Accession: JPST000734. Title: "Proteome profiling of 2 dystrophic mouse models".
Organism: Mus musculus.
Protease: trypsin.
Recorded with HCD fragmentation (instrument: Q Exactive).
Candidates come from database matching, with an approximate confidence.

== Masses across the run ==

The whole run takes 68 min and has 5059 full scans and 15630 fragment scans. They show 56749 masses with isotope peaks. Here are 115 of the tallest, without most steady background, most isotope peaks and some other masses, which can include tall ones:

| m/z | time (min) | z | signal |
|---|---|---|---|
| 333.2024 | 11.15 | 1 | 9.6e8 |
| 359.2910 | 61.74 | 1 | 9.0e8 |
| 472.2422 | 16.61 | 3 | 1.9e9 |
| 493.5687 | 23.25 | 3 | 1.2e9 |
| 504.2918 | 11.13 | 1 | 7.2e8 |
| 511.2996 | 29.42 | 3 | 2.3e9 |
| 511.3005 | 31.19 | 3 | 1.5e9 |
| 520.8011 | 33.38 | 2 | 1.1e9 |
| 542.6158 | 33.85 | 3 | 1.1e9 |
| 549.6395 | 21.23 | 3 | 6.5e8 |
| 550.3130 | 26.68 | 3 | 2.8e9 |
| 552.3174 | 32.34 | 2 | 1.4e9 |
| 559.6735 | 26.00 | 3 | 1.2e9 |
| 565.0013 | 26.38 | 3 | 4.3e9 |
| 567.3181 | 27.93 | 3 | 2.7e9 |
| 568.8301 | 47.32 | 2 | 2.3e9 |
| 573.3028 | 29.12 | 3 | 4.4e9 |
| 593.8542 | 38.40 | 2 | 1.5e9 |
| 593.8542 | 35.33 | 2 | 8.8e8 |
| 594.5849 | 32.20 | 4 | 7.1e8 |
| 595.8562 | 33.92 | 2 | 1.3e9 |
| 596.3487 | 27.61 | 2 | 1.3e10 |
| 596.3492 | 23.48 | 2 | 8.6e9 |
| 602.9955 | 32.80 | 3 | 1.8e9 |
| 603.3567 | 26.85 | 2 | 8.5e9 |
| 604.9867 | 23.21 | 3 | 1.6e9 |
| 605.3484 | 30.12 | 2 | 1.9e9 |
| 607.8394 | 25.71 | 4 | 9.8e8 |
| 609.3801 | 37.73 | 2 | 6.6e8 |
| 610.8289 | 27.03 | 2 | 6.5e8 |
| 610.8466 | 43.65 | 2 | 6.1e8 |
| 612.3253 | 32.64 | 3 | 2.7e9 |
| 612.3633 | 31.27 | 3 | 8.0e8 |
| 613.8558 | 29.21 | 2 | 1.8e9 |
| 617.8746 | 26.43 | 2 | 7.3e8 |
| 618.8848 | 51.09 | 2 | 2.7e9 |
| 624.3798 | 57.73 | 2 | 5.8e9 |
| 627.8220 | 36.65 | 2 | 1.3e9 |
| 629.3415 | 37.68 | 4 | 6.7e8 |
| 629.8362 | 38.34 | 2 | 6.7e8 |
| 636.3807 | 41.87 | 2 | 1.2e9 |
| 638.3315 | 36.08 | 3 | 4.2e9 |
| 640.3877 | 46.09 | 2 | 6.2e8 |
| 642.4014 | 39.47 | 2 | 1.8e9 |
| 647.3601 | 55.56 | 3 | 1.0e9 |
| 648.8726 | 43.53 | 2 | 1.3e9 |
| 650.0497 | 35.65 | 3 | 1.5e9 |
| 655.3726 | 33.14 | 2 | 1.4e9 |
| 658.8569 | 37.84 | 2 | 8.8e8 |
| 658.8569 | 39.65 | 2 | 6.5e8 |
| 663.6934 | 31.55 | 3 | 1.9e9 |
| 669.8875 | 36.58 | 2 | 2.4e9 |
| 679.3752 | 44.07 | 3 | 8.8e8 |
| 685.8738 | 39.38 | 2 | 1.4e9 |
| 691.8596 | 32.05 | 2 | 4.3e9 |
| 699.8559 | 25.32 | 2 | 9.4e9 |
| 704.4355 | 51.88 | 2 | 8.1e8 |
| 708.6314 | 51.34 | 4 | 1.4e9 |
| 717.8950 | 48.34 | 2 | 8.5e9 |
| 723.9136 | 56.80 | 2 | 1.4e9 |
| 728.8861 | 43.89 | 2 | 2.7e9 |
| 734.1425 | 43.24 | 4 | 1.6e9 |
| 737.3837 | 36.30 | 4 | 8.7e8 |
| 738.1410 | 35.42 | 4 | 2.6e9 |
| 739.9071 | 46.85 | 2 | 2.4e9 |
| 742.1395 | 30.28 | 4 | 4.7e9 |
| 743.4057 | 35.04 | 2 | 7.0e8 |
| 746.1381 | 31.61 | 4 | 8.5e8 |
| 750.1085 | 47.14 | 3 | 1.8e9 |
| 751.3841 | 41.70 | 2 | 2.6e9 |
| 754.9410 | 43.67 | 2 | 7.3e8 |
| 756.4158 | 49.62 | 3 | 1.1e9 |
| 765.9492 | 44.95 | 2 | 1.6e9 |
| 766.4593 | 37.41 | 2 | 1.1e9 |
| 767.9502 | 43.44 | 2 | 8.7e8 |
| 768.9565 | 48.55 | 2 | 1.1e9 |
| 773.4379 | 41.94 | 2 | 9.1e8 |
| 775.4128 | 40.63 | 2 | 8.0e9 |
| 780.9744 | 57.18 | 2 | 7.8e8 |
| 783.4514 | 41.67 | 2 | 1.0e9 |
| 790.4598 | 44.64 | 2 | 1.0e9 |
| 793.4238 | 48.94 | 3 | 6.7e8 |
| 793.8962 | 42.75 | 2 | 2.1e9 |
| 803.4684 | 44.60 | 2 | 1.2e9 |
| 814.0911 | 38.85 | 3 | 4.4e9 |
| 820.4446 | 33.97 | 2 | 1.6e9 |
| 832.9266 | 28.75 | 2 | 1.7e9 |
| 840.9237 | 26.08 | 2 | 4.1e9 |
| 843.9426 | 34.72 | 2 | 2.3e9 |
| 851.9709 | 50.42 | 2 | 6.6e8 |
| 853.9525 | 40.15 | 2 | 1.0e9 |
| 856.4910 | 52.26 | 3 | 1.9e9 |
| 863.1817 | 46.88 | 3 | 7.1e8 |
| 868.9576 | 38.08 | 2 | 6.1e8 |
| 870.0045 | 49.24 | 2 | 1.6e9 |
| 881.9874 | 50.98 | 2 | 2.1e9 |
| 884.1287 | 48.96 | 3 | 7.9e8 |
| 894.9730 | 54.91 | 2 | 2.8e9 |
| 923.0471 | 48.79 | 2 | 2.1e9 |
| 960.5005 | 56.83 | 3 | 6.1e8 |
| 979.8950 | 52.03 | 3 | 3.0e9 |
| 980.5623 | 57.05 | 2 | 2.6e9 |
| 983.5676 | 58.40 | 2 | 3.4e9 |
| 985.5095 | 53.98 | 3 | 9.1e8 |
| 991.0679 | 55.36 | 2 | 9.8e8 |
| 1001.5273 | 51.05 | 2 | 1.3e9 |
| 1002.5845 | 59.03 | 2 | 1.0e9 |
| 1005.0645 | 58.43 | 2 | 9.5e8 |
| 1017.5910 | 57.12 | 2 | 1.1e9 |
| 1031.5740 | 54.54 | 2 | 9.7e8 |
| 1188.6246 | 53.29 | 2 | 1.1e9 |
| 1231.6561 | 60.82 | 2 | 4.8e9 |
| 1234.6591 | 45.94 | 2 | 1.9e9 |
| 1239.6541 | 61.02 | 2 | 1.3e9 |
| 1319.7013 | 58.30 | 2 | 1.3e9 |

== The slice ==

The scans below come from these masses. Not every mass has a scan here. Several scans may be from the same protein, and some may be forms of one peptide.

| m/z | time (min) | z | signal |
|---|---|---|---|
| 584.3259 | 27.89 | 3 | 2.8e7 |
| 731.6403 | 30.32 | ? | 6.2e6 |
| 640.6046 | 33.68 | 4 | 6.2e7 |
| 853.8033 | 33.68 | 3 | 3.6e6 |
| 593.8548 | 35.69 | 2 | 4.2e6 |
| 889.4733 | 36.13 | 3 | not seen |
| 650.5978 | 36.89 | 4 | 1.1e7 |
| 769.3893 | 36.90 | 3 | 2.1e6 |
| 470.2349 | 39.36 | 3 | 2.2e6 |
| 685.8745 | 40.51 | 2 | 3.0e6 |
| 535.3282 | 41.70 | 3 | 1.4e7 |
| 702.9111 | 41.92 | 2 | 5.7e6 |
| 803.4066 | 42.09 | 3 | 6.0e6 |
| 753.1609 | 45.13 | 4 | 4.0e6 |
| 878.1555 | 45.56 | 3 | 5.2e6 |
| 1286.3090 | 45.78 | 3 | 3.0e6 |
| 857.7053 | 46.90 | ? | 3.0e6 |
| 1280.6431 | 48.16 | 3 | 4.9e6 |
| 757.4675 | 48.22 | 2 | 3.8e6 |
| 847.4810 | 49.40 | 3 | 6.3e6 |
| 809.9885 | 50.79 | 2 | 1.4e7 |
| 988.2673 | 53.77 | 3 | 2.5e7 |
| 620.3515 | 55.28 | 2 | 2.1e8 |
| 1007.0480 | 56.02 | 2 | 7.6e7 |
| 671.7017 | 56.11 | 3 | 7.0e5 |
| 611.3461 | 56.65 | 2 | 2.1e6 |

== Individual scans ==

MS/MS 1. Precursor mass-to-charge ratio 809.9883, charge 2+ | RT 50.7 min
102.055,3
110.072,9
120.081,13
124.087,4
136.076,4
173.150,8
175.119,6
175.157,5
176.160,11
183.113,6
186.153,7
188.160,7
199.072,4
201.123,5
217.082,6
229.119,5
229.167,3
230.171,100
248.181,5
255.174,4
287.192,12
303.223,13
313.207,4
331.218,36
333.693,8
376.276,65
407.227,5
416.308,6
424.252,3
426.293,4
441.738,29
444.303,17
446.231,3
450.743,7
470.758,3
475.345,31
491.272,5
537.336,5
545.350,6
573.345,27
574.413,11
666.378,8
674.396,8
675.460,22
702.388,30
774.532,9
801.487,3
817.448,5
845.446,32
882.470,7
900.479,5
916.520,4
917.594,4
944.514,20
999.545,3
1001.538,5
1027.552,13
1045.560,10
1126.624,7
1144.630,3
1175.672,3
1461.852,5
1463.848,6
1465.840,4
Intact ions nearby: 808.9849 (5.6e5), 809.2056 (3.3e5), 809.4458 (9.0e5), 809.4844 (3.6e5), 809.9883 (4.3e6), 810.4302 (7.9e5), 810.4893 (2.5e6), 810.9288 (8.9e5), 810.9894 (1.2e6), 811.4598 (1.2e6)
Putative peptide: [+229.1629]-TLEEE[+14.0157]VTVVK[+229.1629]
Chance of being right: 90%
From: Titin (Ttn, A2ASS6)
Peak annotations:
102.055 → imm. E
183.113 → int. VT-18
201.123 → int. VT
230.171 → whole tag
303.223 → a1
331.218 → b1
376.276 → y1
416.308 → a2
426.293 → b2-18
444.303 → b2
475.345 → y2
545.350 → a3
573.345 → b3
574.413 → y3
674.396 → a4
675.460 → y4
702.388 → b4
774.532 → y5
817.448 → a5
845.446 → b5
916.520 → a6
917.594 → y6
944.514 → b6
1027.552 → b7-18
1045.560 → b7
1126.624 → b8-18
1144.630 → b8
1175.672 → y8

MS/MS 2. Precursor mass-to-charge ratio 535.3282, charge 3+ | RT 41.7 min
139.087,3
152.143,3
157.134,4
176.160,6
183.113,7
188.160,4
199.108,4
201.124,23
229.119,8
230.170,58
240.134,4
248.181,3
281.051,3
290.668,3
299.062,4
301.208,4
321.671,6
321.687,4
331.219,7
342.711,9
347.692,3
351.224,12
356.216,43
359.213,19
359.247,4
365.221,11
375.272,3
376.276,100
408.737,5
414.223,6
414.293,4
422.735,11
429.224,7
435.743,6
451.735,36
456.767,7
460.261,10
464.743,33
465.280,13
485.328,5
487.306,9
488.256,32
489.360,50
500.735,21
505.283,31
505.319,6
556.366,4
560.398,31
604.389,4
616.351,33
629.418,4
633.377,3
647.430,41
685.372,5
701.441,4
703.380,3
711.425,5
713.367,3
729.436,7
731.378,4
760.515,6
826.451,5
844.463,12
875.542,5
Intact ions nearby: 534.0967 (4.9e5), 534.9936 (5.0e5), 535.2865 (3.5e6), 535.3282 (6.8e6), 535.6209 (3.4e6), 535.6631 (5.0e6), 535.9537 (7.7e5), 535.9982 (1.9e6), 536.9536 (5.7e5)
Putative peptide: EEK[+229.1629]IDLSAIK[+229.1629]
Chance of being right: 99%
From: Myosin light chain 1/3, skeletal muscle isoform (Myl1, P05977)
Peak annotations:
183.113 → int. LS-18
201.124 → int. LS
229.119 → int. ID
230.170 → whole tag
356.216 → b4-18(2+)
359.247 → y1-17
365.221 → b4(2+)
376.276 → y1
414.223 → b5-17(2+)
422.735 → b5(2+)
487.306 → int. EK[+229.1629]
489.360 → y2
560.398 → y3
616.351 → b3
629.418 → y4-18
647.430 → y4
701.441 → a4
711.425 → b4-18
729.436 → b4
760.515 → y5
826.451 → b5-18
844.463 → b5
875.542 → y6

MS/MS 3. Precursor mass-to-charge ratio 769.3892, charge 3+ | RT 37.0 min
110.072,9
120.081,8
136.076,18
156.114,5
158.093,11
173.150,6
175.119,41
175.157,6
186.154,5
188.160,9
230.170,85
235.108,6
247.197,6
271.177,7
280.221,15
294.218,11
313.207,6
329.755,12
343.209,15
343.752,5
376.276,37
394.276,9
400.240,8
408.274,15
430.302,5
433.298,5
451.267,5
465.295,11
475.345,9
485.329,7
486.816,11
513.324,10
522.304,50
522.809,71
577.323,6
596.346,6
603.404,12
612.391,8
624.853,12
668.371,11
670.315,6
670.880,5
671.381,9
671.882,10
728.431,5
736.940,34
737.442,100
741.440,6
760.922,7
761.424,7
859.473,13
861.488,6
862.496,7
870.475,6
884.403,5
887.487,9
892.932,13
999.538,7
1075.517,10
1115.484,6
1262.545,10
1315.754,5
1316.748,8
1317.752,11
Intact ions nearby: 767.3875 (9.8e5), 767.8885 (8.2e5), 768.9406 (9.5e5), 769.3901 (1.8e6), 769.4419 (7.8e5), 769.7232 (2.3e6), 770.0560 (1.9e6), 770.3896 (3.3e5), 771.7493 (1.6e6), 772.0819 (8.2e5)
Putative peptide: [+229.1629]-K[+229.1629]VENDFGSSSC[+57.0215]DAYLR
Chance of being right: 99%
From: Titin (Ttn, A2ASS6)
Peak annotations:
120.081 → imm. F
136.076 → imm. Y
158.093 → y1-17
175.119 → y1
230.170 → whole tag
271.177 → y2-17
294.218 → b1(2+)
343.752 → b2(2+)
408.274 → b3(2+)
451.267 → y3
465.295 → b4(2+)
522.304 → y4
522.809 → b5(2+)
596.346 → b6(2+)
624.853 → b7(2+)
668.371 → b8(2+)
884.403 → y7
892.932 → b12(2+)
1115.484 → y10
1262.545 → y11

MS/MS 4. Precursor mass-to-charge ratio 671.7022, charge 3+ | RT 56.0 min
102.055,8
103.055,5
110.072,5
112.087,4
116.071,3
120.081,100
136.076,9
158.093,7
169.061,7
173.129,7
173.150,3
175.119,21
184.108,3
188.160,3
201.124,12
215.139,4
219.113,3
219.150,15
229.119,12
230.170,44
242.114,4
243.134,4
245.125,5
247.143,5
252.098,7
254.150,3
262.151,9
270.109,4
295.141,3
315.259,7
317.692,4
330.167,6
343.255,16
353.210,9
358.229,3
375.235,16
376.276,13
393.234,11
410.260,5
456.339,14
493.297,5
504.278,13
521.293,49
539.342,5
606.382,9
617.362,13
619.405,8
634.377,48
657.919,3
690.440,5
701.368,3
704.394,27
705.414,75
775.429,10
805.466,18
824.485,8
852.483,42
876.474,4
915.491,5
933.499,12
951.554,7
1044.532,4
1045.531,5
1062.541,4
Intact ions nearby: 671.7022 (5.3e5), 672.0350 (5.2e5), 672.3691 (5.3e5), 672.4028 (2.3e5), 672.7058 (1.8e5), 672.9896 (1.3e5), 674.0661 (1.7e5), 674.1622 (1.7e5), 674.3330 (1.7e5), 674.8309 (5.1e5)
Putative peptide: [+229.1629]-YQIAFVEGTASLEISR
Chance of being right: 99%
From: Titin (Ttn, A2ASS6)
Peak annotations:
102.055 → imm. E
112.087 → imm. R-17
120.081 → imm. F
136.076 → imm. Y
158.093 → y1-17
173.129 → int. SL-28
175.119 → y1
201.124 → int. SL
215.139 → int. LE-28
219.113 → int. AF
219.150 → int. FV-28
229.119 → int. VE
230.170 → whole tag
243.134 → int. LE
245.125 → y2-17
247.143 → int. FV
262.151 → y2
330.167 → int. SLE
375.235 → y3
393.234 → b1
493.297 → a2
504.278 → y4
521.293 → b2
606.382 → a3
617.362 → y5
634.377 → b3
704.394 → y6
705.414 → b4
775.429 → y7
824.485 → a5
852.483 → b5
876.474 → y8
915.491 → y9-18
933.499 → y9
951.554 → b6
1044.532 → y10-18
1045.531 → y10-18 isotope
1062.541 → y10

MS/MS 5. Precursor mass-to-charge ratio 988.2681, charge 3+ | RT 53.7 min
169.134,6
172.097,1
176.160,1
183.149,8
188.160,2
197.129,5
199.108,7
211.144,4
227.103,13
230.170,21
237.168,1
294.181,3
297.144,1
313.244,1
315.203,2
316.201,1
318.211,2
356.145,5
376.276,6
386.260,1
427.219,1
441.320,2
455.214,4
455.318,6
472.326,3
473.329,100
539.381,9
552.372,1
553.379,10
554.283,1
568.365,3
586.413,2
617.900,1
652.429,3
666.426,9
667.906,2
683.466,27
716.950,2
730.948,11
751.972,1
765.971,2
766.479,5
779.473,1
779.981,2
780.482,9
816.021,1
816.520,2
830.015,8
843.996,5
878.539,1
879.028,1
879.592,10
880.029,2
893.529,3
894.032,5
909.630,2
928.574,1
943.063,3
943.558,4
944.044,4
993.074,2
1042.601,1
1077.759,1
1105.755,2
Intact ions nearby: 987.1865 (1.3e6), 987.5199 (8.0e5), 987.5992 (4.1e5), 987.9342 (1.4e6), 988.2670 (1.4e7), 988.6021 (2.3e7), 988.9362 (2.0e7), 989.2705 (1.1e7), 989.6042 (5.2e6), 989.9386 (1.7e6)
Putative peptide: none found

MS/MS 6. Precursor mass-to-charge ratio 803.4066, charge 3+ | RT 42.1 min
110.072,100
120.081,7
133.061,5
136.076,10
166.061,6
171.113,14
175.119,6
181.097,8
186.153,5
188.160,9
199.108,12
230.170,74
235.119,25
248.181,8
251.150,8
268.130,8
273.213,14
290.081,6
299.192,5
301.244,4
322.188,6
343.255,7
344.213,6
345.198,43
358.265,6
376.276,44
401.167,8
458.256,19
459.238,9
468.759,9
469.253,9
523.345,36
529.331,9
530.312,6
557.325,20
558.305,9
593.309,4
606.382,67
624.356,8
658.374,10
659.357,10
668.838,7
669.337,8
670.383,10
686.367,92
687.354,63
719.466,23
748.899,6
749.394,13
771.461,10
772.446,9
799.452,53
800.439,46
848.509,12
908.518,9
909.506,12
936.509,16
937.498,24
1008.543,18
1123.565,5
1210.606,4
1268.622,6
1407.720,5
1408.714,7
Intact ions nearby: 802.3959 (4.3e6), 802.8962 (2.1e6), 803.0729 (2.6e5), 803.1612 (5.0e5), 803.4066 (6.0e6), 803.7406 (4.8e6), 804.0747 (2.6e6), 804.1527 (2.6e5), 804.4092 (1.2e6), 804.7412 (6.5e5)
Putative peptide: [+229.1629]-NNVEIHPTSN[+0.9840]C[+57.0215]EIM[+15.9949]FK[+229.1629]
Chance of being right: 90%
From: Titin (Ttn, A2ASS6)
Peak annotations:
110.072 → imm. H
120.081 → imm. F
230.170 → whole tag
344.213 → b1
358.265 → y1-18
376.276 → y1
401.167 → int. PTSN[+0.9840]
458.256 → b2
468.759 → b6(2+)
523.345 → y2
529.331 → a3
557.325 → b3
606.382 → y3-64
658.374 → a4
668.838 → b10(2+)
669.337 → b4-17
670.383 → y3
686.367 → b4
719.466 → y4-64
771.461 → a5
799.452 → b5
848.509 → y5-64
908.518 → a6
936.509 → b6
1008.543 → y6-64
1123.565 → y7-64
1210.606 → y8-64

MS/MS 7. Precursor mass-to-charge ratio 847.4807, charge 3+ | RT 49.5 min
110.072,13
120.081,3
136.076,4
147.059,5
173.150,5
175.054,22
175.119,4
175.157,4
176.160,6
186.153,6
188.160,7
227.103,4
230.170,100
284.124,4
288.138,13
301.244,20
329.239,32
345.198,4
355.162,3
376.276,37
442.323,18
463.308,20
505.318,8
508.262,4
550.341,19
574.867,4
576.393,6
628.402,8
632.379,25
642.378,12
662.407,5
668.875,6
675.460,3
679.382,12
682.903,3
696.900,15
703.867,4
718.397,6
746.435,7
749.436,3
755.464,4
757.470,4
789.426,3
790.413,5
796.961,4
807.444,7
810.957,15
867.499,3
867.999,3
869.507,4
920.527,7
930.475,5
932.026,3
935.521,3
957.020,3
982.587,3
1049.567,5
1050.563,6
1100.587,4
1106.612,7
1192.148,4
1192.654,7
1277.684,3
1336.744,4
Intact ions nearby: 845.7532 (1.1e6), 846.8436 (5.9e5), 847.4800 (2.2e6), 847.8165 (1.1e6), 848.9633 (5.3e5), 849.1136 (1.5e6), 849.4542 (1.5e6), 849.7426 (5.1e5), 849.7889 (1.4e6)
Putative peptide: [+229.1629]-VLWYK[+229.1629]DEVEIQESSK[+229.1629]
Chance of being right: 99%
From: Titin (Ttn, A2ASS6)
Peak annotations:
136.076 → imm. Y
230.170 → whole tag
301.244 → a1
329.239 → b1
376.276 → y1
442.323 → b2
463.308 → y2
550.341 → y3
574.867 → b5(2+)
628.402 → b3
632.379 → b6(2+)
679.382 → y4
696.900 → b7(2+)
746.435 → b8(2+)
789.426 → y5-18
790.413 → y5-17
807.444 → y5
810.957 → b9(2+)
867.499 → b10(2+)
867.999 → b10(2+) isotope
920.527 → y6
957.020 → y12(2+)
1049.567 → y7
1050.563 → y7 isotope
1277.684 → y9

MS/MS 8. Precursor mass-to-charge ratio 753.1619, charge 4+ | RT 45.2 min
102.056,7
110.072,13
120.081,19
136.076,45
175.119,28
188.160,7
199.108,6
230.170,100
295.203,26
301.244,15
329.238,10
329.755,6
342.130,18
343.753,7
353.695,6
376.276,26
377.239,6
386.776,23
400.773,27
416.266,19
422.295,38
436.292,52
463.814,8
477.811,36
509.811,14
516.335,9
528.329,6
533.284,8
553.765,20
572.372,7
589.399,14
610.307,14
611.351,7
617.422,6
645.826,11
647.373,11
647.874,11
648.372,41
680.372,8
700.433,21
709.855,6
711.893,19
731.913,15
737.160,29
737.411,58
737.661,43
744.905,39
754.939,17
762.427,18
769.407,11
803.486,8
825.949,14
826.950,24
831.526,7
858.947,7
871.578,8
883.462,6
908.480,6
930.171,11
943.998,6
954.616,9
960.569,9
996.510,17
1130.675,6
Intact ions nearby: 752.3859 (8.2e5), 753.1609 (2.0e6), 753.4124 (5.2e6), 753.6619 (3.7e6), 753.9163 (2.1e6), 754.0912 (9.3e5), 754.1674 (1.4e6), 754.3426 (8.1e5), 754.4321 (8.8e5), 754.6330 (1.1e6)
Putative peptide: [+229.1629]-VK[+229.1629]NAM[+15.9949]PEDIDEYAVEIEGK[+229.1629]R
Chance of being right: 99%
From: Titin (Ttn, A2ASS6)
Peak annotations:
102.056 → imm. E
136.076 → imm. Y
175.119 → y1
230.170 → whole tag
295.203 → y3(2+)
301.244 → a1
329.238 → b1
342.130 → int. PED
343.753 → b2(2+)
400.773 → b3(2+)
416.266 → y5(2+)
436.292 → b4(2+)
509.811 → b5(2+)
572.372 → y3-17
589.399 → y3
647.373 → y9(2+)
647.874 → y9(2+) isotope
680.372 → b8(2+)
700.433 → y4-18
711.893 → y10(2+)
737.160 → precursor-64(4+)
737.411 → precursor-64(4+) isotope
737.661 → precursor-64(4+) 2nd isotope
769.407 → y11(2+)
825.949 → y12(2+)
831.526 → y5
858.947 → b11(2+)
871.578 → b4
883.462 → y13(2+)
954.616 → b5-64
960.569 → y6
996.510 → y15(2+)
1130.675 → y8

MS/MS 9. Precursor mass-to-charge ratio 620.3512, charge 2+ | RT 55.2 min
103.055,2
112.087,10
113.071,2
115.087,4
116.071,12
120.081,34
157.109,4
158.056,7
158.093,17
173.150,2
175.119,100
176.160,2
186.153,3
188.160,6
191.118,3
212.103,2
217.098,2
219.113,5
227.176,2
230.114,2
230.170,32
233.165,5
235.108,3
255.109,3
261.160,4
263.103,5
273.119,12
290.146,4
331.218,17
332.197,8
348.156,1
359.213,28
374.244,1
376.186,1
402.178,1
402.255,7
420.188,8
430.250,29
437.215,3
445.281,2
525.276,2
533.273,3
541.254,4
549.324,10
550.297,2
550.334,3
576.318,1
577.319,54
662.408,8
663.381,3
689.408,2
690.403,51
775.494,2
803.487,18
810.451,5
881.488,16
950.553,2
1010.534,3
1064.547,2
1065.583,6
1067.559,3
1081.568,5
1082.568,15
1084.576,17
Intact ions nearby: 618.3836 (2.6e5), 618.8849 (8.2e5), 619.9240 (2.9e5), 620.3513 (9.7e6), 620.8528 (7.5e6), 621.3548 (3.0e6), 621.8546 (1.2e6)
Putative peptide: [+229.1629]-EAFLLFDR
Chance of being right: 99%
From: Myosin light chain 1/3, skeletal muscle isoform (Myl1, P05977) (or a close relative)
Peak annotations:
112.087 → imm. R-17
120.081 → imm. F
157.109 → y1-18
158.093 → y1-17
175.119 → y1
191.118 → int. AF-28
219.113 → int. AF
227.176 → int. LL
230.170 → whole tag
233.165 → int. FL-28
235.108 → int. FD-28
261.160 → int. FL
263.103 → int. FD
273.119 → y2-17
290.146 → y2
331.218 → a1
332.197 → y5(2+)
359.213 → b1
374.244 → int. FLL
376.186 → int. LFD
402.255 → a2
420.188 → y3-17
430.250 → b2
437.215 → y3
445.281 → int. AFLL
533.273 → y4-17
549.324 → a3
550.297 → y4
577.319 → b3
662.408 → a4
663.381 → y5
690.403 → b4
775.494 → a5
803.487 → b5
810.451 → y6
881.488 → y7
950.553 → b6
1065.583 → b7

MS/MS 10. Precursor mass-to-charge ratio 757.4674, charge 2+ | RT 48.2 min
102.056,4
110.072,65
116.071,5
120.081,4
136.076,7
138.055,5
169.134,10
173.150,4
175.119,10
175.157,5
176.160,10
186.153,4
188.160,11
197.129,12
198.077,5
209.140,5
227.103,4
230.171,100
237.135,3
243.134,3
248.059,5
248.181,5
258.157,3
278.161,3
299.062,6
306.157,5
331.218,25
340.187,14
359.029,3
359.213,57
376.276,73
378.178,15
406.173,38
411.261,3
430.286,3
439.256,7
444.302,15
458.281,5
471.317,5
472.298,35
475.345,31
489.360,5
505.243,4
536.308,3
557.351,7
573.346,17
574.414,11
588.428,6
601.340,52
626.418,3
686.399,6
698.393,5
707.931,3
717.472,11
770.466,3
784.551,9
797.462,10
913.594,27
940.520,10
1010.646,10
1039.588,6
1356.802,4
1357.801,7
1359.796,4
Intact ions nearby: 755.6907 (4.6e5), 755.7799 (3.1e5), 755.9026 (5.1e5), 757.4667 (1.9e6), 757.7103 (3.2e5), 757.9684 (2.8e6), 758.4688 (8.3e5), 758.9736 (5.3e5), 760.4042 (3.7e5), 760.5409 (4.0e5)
Putative peptide: [+229.1629]-ELEPVE[+14.0157]VVK[+229.1629]
Chance of being right: 90%
From: Titin (Ttn, A2ASS6)
Peak annotations:
102.056 → imm. E
169.134 → int. PV-28
197.129 → int. PV
227.103 → int. EP
230.171 → whole tag
243.134 → int. LE
331.218 → a1
340.187 → int. LEP
359.213 → b1
376.276 → y1
439.256 → int. LEPV
444.302 → a2
472.298 → b2
475.345 → y2
573.346 → a3
574.414 → y3
601.340 → b3
698.393 → b4
717.472 → y4
797.462 → b5
913.594 → y6
940.520 → b6
1039.588 → b7

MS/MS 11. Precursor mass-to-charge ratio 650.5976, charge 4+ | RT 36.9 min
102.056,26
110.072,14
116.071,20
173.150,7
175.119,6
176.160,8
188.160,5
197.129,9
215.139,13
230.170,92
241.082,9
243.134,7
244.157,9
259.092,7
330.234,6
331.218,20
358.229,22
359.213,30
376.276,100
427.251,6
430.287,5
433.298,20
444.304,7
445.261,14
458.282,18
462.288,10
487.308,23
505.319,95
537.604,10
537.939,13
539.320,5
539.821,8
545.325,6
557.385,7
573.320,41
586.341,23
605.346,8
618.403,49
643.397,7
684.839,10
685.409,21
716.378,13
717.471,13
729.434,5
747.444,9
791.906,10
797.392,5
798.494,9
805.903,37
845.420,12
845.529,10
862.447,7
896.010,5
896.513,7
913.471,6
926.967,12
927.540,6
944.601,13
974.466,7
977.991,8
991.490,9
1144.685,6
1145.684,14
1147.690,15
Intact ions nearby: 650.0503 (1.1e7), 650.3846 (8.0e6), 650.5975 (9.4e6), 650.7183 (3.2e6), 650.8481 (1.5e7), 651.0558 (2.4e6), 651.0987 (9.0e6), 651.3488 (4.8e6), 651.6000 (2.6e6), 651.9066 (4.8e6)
Putative peptide: [+229.1629]-QSQE[+14.0157]EETHRLEIEELEK[+229.1629]
Chance of being right: 85%
Other possibilities: other, 15%
From: Titin (Ttn, A2ASS6)
Peak annotations:
102.056 → imm. E
110.072 → imm. H
215.139 → int. LE-28
230.170 → whole tag
241.082 → int. EE-18
243.134 → int. LE
244.157 → y2-18(2+)
259.092 → int. EE
330.234 → a1
358.229 → b1
376.276 → y1
427.251 → b2-18
445.261 → b2
487.308 → y2-18
505.319 → y2
537.604 → b11(3+)
537.939 → b11(3+) isotope
545.325 → a3
573.320 → b3
618.403 → y3
684.839 → b9(2+)
716.378 → b4
729.434 → y4-18
747.444 → y4
797.392 → b11-17(2+)
805.903 → b11(2+)
845.420 → b5
862.447 → b12(2+)
926.967 → b13(2+)
974.466 → b6
991.490 → b14(2+)

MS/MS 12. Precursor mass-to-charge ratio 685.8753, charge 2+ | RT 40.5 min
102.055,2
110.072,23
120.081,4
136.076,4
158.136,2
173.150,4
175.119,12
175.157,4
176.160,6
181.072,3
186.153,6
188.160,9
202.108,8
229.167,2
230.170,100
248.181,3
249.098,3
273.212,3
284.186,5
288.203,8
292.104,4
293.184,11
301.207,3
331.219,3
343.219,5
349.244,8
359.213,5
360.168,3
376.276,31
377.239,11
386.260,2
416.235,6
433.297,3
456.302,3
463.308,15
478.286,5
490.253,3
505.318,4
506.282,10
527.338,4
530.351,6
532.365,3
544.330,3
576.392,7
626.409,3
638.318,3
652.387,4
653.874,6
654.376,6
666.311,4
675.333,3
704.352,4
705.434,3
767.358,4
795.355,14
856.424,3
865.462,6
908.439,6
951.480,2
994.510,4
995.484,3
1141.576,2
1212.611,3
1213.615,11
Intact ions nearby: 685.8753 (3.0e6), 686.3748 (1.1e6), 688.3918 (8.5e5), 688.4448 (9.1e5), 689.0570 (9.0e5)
Putative peptide: [+229.1629]-FEC[+57.0215]EISK[+229.1629]
Chance of being right: 99%
From: Titin (Ttn, A2ASS6)
Peak annotations:
102.055 → imm. E
120.081 → imm. F
230.170 → whole tag
349.244 → a1
376.276 → y1
377.239 → b1
463.308 → y2
478.286 → a2
506.282 → b2
576.392 → y3
638.318 → a3
666.311 → b3
705.434 → y4
767.358 → a4
795.355 → b4
865.462 → y5
908.439 → b5
994.510 → y6

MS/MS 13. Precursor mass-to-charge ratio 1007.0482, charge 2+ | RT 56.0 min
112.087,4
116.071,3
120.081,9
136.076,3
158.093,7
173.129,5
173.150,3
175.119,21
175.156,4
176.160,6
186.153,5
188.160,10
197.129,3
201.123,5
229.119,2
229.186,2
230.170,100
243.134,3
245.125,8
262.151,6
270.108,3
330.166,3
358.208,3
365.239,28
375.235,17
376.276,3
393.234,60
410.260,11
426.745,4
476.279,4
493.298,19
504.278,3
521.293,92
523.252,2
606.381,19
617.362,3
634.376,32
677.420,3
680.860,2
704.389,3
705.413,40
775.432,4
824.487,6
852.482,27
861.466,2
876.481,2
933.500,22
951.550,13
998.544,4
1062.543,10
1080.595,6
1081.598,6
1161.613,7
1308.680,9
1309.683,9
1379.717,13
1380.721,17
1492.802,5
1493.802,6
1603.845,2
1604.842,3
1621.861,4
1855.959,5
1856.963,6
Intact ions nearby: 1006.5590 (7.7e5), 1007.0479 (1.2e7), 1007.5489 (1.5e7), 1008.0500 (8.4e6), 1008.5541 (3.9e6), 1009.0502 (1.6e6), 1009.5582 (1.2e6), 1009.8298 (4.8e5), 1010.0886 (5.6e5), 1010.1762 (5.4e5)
Same neutral mass as scan 4, in a different charge state and at about the same time. Recurring here: that scan's y3, y4, y5, y6, y7, y8, y9 and y10.
Putative peptide: [+229.1629]-YQIAFVEGTASLEISR
Chance of being right: 99%
From: Titin (Ttn, A2ASS6)
Peak annotations:
112.087 → imm. R-17
120.081 → imm. F
136.076 → imm. Y
158.093 → y1-17
173.129 → int. SL-28
175.119 → y1
201.123 → int. SL
229.119 → int. VE
230.170 → whole tag
243.134 → int. LE
245.125 → y2-17
262.151 → y2
330.166 → int. SLE
358.208 → y3-17
365.239 → a1
375.235 → y3
393.234 → b1
493.298 → a2
504.278 → y4
521.293 → b2
606.381 → a3
617.362 → y5
634.376 → b3
677.420 → a4
704.389 → y6
705.413 → b4
775.432 → y7
824.487 → a5
852.482 → b5
876.481 → y8
933.500 → y9
951.550 → b6
1062.543 → y10
1080.595 → b7
1081.598 → b7 isotope
1161.613 → y11
1308.680 → y12
1309.683 → y12 isotope
1379.717 → y13
1380.721 → y13 isotope
1492.802 → y14
1493.802 → y14 isotope
1603.845 → y15-17
1604.842 → y15-17 isotope

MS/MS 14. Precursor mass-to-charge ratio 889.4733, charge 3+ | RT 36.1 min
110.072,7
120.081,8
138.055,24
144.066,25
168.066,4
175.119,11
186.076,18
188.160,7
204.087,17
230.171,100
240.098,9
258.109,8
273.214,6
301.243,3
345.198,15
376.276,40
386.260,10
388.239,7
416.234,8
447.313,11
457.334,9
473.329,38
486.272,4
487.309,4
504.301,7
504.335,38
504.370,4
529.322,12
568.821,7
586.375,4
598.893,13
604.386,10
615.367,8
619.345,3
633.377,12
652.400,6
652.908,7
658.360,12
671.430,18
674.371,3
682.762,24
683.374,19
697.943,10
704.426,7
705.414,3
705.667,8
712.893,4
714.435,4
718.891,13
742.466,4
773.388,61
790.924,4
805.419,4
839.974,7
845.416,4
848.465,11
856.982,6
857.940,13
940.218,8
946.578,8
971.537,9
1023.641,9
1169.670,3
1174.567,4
Putative peptide: VK[+229.1629]EQQEVVFNC[+57.0215]EVNTEGAK[+229.1629]
Chance of being right: 90%
From: Titin (Ttn, A2ASS6)
Peak annotations:
120.081 → imm. F
230.171 → whole tag
240.098 → int. EGA-18
258.109 → int. EGA
376.276 → y1
447.313 → y2
457.334 → b2
486.272 → b6(2+)
487.309 → y3-17
504.335 → y3
586.375 → b3
615.367 → y4-18
633.377 → y4
714.435 → b4
848.465 → y6
971.537 → b6
1169.670 → b8

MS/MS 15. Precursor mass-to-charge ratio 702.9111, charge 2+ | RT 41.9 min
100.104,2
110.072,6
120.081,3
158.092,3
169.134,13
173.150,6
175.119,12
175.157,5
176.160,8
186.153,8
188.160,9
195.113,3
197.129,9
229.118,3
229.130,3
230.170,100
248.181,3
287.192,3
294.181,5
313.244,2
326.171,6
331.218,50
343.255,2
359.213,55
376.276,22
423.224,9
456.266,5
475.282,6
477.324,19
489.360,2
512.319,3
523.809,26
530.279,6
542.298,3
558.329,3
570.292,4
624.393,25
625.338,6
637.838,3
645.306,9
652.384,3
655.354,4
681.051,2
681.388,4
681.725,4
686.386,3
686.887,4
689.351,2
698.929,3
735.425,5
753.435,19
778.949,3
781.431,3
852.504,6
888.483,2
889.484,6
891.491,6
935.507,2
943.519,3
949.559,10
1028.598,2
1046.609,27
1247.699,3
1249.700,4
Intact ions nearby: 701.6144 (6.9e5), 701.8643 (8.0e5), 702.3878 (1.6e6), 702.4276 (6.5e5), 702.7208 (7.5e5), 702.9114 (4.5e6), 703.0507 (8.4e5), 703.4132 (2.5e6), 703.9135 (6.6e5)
Putative peptide: [+229.1629]-EPPVEFTK[+229.1629]
Chance of being right: 99%
From: Titin (Ttn, A2ASS6)
Peak annotations:
120.081 → imm. F
169.134 → int. PV-28
195.113 → int. PP
197.129 → int. PV
229.118 → int. VE
230.170 → whole tag
294.181 → int. PPV
326.171 → int. PVE
331.218 → a1
359.213 → b1
376.276 → y1
423.224 → int. PPVE
456.266 → b2
475.282 → y6(2+)
477.324 → y2
523.809 → y7(2+)
570.292 → int. PPVEF
624.393 → y3
652.384 → b4
735.425 → y4-18
753.435 → y4
781.431 → b5
852.504 → y5
949.559 → y6
1028.598 → y7-18
1046.609 → y7

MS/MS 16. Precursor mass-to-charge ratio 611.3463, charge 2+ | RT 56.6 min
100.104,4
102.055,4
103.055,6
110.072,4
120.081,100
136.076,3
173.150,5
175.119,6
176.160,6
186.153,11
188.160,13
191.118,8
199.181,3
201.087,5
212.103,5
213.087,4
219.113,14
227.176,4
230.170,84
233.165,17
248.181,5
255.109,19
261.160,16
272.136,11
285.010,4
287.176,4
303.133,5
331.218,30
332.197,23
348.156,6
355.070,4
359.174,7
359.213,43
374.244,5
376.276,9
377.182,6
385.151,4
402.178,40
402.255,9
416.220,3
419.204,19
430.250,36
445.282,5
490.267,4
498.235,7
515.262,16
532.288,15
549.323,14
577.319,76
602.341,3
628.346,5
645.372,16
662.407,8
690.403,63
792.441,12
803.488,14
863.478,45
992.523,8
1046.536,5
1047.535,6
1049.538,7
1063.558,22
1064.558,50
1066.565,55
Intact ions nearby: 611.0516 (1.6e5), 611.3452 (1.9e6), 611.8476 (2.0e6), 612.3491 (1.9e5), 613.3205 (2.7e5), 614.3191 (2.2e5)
Against scan 9, the neutral mass is about 18.01 Da lighter. Shared peaks include scan 9's b1, b2, b3, b4, b5 and y1. Moved by the same mass: scan 9's y2 to 272.136, y3 to 419.204, y4 to 532.288, y5 to 645.372, y6 to 792.441.
Putative peptide: [+229.1629]-EAFLLFD[-18.0106]R
Chance of being right: 90%
From: Myosin light chain 1/3, skeletal muscle isoform (Myl1, P05977) (or a close relative)
Peak annotations:
102.055 → imm. E
120.081 → imm. F
175.119 → y1
191.118 → int. AF-28
199.181 → int. LL-28
219.113 → int. AF
227.176 → int. LL
230.170 → whole tag
233.165 → int. FL-28
255.109 → y2-17
261.160 → int. FL
272.136 → y2
331.218 → a1
332.197 → int. AFL
359.213 → b1
374.244 → int. FLL
402.178 → y3-17
402.255 → a2
419.204 → y3
430.250 → b2
445.282 → int. AFLL
515.262 → y4-17
532.288 → y4
549.323 → a3
577.319 → b3
602.341 → precursor-18(2+)
628.346 → y5-17
645.372 → y5
662.407 → a4
690.403 → b4
792.441 → y6
803.488 → b5
863.478 → y7

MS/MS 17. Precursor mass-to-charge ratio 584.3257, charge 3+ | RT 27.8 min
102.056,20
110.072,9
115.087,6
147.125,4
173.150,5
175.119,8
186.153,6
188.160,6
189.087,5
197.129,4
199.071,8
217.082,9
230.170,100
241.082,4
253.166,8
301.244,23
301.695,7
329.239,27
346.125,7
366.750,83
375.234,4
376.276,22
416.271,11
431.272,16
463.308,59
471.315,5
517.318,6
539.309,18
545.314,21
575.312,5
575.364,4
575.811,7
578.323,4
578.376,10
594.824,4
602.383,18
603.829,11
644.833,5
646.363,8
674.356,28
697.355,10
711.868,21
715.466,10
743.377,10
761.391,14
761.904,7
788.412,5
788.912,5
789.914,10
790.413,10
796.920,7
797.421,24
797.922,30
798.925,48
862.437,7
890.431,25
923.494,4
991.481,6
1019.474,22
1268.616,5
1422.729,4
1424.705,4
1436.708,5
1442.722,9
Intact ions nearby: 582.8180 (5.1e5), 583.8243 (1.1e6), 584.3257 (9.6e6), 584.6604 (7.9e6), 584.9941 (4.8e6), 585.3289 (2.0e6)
Putative peptide: [+229.1629]-VSEESEELRSK[+229.1629]
Chance of being right: 99%
From: Titin (Ttn, A2ASS6)
Peak annotations:
102.056 → imm. E
189.087 → int. SE-28
199.071 → int. SE-18
217.082 → int. SE
230.170 → whole tag
301.244 → a1
301.695 → y3-17(2+)
329.239 → b1
346.125 → int. SEE
366.750 → y4(2+)
376.276 → y1
416.271 → b2
431.272 → y5(2+)
463.308 → y2
517.318 → a3
539.309 → y7(2+)
545.314 → b3
578.323 → precursor-18(3+)
594.824 → y8-18(2+)
602.383 → y3-17
603.829 → y8(2+)
644.833 → b9(2+)
646.363 → a4
674.356 → b4
711.868 → y10(2+)
715.466 → y4-17
743.377 → b5-18
761.391 → b5
862.437 → a6
890.431 → b6
991.481 → a7
1019.474 → b7
1422.729 → y10

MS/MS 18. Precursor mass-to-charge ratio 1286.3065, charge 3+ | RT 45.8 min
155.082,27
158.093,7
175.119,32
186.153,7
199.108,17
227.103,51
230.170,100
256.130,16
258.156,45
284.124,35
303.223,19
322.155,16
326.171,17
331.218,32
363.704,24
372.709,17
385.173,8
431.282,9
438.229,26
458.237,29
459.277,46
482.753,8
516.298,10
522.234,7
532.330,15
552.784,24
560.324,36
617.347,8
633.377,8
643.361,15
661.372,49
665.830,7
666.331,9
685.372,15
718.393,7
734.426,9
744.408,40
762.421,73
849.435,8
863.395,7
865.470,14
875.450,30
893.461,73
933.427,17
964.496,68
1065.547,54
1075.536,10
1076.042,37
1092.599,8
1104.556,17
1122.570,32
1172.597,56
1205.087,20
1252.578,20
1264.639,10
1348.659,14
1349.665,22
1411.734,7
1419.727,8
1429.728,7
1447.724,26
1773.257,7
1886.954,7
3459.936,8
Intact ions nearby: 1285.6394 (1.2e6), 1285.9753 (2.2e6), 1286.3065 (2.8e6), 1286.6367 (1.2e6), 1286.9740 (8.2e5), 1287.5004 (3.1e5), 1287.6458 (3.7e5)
Putative peptide: [+229.1629]-TQTTTMATGPEVPPPWK[+229.1629]QEGYVASSTEAEM[+15.9949]R as its M+2 isotope
Chance of being right: 65%
Other possibilities: [+229.1629]-TQTTTMATGPEVPPPWK[+229.1629]Q[+0.9840]EGYVASSTEAEM[+15.9949]R as its M+1 isotope, 35%
From: Titin (Ttn, A2ASS6)
Peak annotations under the best match:
155.082 → int. GP
158.093 → y1-17
175.119 → y1
199.108 → int. PE-28
227.103 → int. PE
230.170 → whole tag
256.130 → int. TGP
258.156 → y2-64
284.124 → int. GPE
303.223 → a1
322.155 → y2
326.171 → int. PEV
331.218 → b1
385.173 → int. TGPE
431.282 → a2
458.237 → y4-64
459.277 → b2
522.234 → y4
532.330 → a3
560.324 → b3
633.377 → a4
643.361 → b4-18
661.372 → b4
734.426 → a5
744.408 → b5-18
762.421 → b5
865.470 → a6
875.450 → b6-18
893.461 → b6
933.427 → y9-64
964.496 → b7
1065.547 → b8
1104.556 → b9-18
1122.570 → b9
1252.578 → y12-64
1348.659 → b11
1349.665 → b11 isotope
1419.727 → a12
1447.724 → b12

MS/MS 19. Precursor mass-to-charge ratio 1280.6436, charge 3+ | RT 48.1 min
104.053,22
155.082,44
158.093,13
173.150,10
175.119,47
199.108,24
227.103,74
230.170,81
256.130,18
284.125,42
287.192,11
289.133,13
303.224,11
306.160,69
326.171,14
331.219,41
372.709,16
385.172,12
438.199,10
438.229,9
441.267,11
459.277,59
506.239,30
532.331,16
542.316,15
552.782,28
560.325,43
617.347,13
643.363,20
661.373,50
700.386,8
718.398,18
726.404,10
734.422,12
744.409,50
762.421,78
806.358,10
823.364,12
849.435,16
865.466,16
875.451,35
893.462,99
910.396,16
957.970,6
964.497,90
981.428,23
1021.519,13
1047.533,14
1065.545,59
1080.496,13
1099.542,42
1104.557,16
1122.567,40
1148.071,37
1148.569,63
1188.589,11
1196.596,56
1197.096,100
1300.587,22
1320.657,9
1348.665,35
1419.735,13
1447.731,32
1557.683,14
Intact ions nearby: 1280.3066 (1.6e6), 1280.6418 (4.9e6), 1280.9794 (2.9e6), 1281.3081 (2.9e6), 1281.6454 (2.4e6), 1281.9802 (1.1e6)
Putative peptide: [+229.1629]-TQTTTMATGPEVPPPWK[+229.1629]QEGYVASSTEAEMR as its M+1 isotope
Chance of being right: 99%
From: Titin (Ttn, A2ASS6)
Peak annotations:
104.053 → imm. M
155.082 → int. GP
158.093 → y1-17
175.119 → y1
199.108 → int. PE-28
227.103 → int. PE
230.170 → whole tag
256.130 → int. TGP
284.125 → int. GPE
289.133 → y2-17
303.224 → a1
306.160 → y2
326.171 → int. PEV
331.219 → b1
385.172 → int. TGPE
441.267 → b2-18
459.277 → b2
506.239 → y4
532.331 → a3
542.316 → b3-18
560.325 → b3
643.363 → b4-18
661.373 → b4
734.422 → a5
744.409 → b5-18
762.421 → b5
823.364 → y7
865.466 → a6
875.451 → b6-18
893.462 → b6
910.396 → y8
957.970 → y15(2+)
964.497 → b7
981.428 → y9
1047.533 → b8-18
1065.545 → b8
1080.496 → y10
1099.542 → y17(2+)
1104.557 → b9-18
1122.567 → b9
1148.071 → y18(2+)
1148.569 → y18(2+) isotope
1196.596 → y19(2+)
1197.096 → y19(2+) isotope
1300.587 → y12
1348.665 → b11
1419.735 → a12
1447.731 → b12
1557.683 → y14

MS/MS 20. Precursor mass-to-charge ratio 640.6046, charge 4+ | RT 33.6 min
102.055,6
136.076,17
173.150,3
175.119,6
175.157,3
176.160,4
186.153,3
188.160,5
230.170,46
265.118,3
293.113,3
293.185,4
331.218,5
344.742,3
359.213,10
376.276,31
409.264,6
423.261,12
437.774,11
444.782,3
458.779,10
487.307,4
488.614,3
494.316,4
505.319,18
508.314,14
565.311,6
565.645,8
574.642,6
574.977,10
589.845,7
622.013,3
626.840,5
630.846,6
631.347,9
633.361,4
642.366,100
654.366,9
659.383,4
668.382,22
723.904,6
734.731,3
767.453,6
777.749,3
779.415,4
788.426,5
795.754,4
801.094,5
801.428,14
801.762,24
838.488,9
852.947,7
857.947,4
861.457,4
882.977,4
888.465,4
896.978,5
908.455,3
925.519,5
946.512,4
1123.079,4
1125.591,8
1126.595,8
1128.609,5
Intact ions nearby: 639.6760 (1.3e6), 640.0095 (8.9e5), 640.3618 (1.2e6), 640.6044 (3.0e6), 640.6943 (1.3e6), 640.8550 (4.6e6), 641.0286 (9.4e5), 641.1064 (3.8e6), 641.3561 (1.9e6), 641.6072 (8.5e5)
Putative peptide: [+229.1629]-EK[+229.1629]EAVYEREEAVYEK[+229.1629]
Chance of being right: 99%
From: Titin (Ttn, A2ASS6)
Peak annotations:
102.055 → imm. E
136.076 → imm. Y
230.170 → whole tag
265.118 → int. YE-28
293.113 → int. YE
331.218 → a1
359.213 → b1
376.276 → y1
423.261 → b3(2+)
458.779 → b4(2+)
487.307 → y2-18
488.614 → b8(3+)
505.319 → y2
508.314 → b5(2+)
574.642 → b10(3+)
574.977 → b10(3+) isotope
589.845 → b6(2+)
626.840 → y8(2+)
631.347 → b12(3+)
654.366 → b7(2+)
668.382 → y3
723.904 → b8-17(2+)
767.453 → y4
788.426 → b9-17(2+)
838.488 → y5
852.947 → b10-17(2+)
857.947 → y12(2+)
861.457 → b10(2+)
888.465 → b11-17(2+)
896.978 → b11(2+)
946.512 → b12(2+)

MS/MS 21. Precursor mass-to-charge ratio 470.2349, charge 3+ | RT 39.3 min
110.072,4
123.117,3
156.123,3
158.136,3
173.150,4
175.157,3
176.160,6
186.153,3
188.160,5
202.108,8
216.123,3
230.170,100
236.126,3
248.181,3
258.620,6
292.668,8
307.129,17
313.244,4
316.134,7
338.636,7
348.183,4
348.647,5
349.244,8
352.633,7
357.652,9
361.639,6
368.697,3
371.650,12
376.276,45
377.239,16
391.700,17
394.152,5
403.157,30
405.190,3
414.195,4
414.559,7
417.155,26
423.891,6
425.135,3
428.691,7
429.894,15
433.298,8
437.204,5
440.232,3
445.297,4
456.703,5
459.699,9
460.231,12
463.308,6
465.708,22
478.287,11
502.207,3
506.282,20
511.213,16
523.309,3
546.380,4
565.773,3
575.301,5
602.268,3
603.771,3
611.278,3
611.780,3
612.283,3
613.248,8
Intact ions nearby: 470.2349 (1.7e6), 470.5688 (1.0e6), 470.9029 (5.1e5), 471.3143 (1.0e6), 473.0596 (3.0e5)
Putative peptide: [+229.1629]-FEC[+57.0215]EISK[+229.1629] + a calcium ion in place of two protons (+37.947 Da) (site open)
Chance of being right: 35%
Other possibilities: other, 65%
From: Titin (Ttn, A2ASS6), if the peptide is right
Peak annotations:
230.170 → whole tag
349.244 → a1
376.276 → y1
377.239 → b1
445.297 → y2-18
463.308 → y2

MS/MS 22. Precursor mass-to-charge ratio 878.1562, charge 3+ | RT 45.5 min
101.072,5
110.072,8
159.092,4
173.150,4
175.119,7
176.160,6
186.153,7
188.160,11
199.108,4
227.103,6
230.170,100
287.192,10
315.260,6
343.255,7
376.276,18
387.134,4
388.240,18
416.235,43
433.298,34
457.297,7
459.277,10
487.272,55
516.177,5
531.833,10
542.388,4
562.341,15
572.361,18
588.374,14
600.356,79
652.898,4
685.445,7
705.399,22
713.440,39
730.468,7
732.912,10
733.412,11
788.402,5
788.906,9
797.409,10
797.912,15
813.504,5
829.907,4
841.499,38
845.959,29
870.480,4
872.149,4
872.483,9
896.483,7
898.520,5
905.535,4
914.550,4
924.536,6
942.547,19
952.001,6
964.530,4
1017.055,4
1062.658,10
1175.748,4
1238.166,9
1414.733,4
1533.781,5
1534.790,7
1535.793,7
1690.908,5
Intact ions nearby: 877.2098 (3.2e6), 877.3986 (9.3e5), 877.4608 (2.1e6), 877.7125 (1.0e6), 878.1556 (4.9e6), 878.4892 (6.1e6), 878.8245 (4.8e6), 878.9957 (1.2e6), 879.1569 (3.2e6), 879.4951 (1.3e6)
Putative peptide: [+229.1629]-GEALLQTPEC[+57.0215]EIK[+229.1629]E[+14.0157]EGK[+229.1629]
Chance of being right: 90%
From: Titin (Ttn, A2ASS6)
Peak annotations:
101.072 → imm. Q
199.108 → int. TP
227.103 → int. PE
230.170 → whole tag
287.192 → b1
376.276 → y1
387.134 → int. PEC[+57.0215]
388.240 → a2
416.235 → b2
433.298 → y2
459.277 → a3
487.272 → b3
516.177 → int. PEC[+57.0215]E
531.833 → y5(2+)
562.341 → y3
572.361 → a4
588.374 → y6(2+)
600.356 → b4
652.898 → y7(2+)
685.445 → a5
705.399 → y4
713.440 → b5
732.912 → y8(2+)
733.412 → y8(2+) isotope
813.504 → a6
841.499 → b6
845.959 → y10(2+)
872.149 → precursor-18(3+)
872.483 → precursor-17(3+)
896.483 → y11(2+)
914.550 → a7
924.536 → b7-18
942.547 → b7
952.001 → y12-17(2+)
964.530 → b13(2+)
1017.055 → y13(2+)
1062.658 → y5
1175.748 → y6
1690.908 → y10

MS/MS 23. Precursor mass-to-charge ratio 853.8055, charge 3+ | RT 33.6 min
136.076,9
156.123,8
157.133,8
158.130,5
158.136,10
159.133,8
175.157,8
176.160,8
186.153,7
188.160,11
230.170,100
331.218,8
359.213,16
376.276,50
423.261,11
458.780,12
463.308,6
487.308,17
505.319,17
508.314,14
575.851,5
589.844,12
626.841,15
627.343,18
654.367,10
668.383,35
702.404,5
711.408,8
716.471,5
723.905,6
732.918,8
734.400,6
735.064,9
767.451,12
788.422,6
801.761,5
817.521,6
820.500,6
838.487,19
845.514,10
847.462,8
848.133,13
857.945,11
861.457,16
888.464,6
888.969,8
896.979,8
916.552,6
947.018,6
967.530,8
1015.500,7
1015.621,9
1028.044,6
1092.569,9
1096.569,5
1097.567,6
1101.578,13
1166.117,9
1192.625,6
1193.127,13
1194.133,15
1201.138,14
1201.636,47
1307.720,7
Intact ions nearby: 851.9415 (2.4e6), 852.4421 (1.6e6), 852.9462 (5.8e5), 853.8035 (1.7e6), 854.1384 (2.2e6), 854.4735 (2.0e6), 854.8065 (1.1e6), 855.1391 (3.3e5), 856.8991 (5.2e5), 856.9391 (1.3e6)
Same neutral mass as scan 20, in a different charge state and at about the same time. Shared peaks include that scan's b11(2+), y1, y2, y3, y4, y5, y8(2+) and y12(2+).
Putative peptide: [+229.1629]-EK[+229.1629]EAVYEREEAVYEK[+229.1629]
Chance of being right: 99%
From: Titin (Ttn, A2ASS6)
Peak annotations:
136.076 → imm. Y
230.170 → whole tag
331.218 → a1
359.213 → b1
376.276 → y1
423.261 → b3(2+)
458.780 → b4(2+)
487.308 → y2-18
505.319 → y2
508.314 → b5(2+)
589.844 → b6(2+)
626.841 → y8(2+)
627.343 → y8(2+) isotope
654.367 → b7(2+)
668.383 → y3
716.471 → b2
723.905 → b8-17(2+)
734.400 → y14(3+)
767.451 → y4
788.422 → b9-17(2+)
817.521 → a3
838.487 → y5
845.514 → b3
848.133 → precursor-17(3+)
857.945 → y12(2+)
861.457 → b10(2+)
888.464 → b11-17(2+)
888.969 → b11-17(2+) isotope
896.979 → b11(2+)
916.552 → b4
967.530 → y6
1015.621 → b5
1028.044 → b13(2+)
1092.569 → b14(2+)
1096.569 → y7
1097.567 → y7 isotope
1307.720 → b7

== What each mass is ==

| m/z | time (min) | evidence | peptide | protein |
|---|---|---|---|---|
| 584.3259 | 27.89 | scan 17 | [+229.1629]-VSEESEELRSK[+229.1629] | Ttn |
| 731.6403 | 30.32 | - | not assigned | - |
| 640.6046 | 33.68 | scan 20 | [+229.1629]-EK[+229.1629]EAVYEREEAVYEK[+229.1629] | Ttn |
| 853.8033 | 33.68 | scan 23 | [+229.1629]-EK[+229.1629]EAVYEREEAVYEK[+229.1629] | Ttn |
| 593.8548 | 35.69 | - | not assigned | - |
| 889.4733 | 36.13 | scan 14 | VK[+229.1629]EQQEVVFNC[+57.0215]EVNTEGAK[+229.1629] | Ttn |
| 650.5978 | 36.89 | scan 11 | [+229.1629]-QSQE[+14.0157]EETHRLEIEELEK[+229.1629] | Ttn |
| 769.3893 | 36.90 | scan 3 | [+229.1629]-K[+229.1629]VENDFGSSSC[+57.0215]DAYLR | Ttn |
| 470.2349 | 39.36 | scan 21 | [+229.1629]-FEC[+57.0215]EISK[+229.1629], carrying a calcium ion in place of two protons (+37.947 Da) at an undetermined site (only a guess) | Ttn, if the peptide is right |
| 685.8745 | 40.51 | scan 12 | [+229.1629]-FEC[+57.0215]EISK[+229.1629] | Ttn |
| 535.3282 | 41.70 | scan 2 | EEK[+229.1629]IDLSAIK[+229.1629] | Myl1 |
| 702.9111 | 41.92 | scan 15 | [+229.1629]-EPPVEFTK[+229.1629] | Ttn |
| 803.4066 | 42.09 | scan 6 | [+229.1629]-NNVEIHPTSN[+0.9840]C[+57.0215]EIM[+15.9949]FK[+229.1629] | Ttn |
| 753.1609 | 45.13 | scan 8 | [+229.1629]-VK[+229.1629]NAM[+15.9949]PEDIDEYAVEIEGK[+229.1629]R | Ttn |
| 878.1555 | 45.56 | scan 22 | [+229.1629]-GEALLQTPEC[+57.0215]EIK[+229.1629]E[+14.0157]EGK[+229.1629] | Ttn |
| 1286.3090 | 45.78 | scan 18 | [+229.1629]-TQTTTMATGPEVPPPWK[+229.1629]QEGYVASSTEAEM[+15.9949]R as its M+2 isotope (uncertain) | Ttn |
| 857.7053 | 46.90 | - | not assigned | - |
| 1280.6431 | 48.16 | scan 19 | [+229.1629]-TQTTTMATGPEVPPPWK[+229.1629]QEGYVASSTEAEMR as its M+1 isotope | Ttn |
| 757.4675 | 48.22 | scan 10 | [+229.1629]-ELEPVE[+14.0157]VVK[+229.1629] | Ttn |
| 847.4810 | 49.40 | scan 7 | [+229.1629]-VLWYK[+229.1629]DEVEIQESSK[+229.1629] | Ttn |
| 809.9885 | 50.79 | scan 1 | [+229.1629]-TLEEE[+14.0157]VTVVK[+229.1629] | Ttn |
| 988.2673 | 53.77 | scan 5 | not assigned | - |
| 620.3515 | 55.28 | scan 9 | [+229.1629]-EAFLLFDR | Myl1 (or a close relative) |
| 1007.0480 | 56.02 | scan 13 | [+229.1629]-YQIAFVEGTASLEISR | Ttn |
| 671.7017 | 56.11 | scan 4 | [+229.1629]-YQIAFVEGTASLEISR | Ttn |
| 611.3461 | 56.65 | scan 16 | [+229.1629]-EAFLLFD[-18.0106]R | Myl1 (or a close relative) |

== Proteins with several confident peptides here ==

- Scans 1, 3, 4, 6, 7, 8, 10, 11, 12, 13, 14, 15, 17, 18, 19, 20, 22 and 23: 15 peptides of Titin (Ttn, A2ASS6). These scans cover residues 329-359, 1996-2006, 5047-5062, 5848-5856, 6102-6117, 8225-8239, 9174-9189, 9503-9519, 9939-9953, 13006-13015, 13155-13174, 13932-13948, 14071-14078, 14182-14188 and 14440-14458 of its 35213 residues. Scan 21 may belong here too.
- Scans 2, 9 and 16: 2 peptides of Myosin light chain 1/3, skeletal muscle isoform (Myl1, P05977). These scans cover residues 29-38 and 51-58 of its 188 residues. 1 of the peptides could also come from a close relative.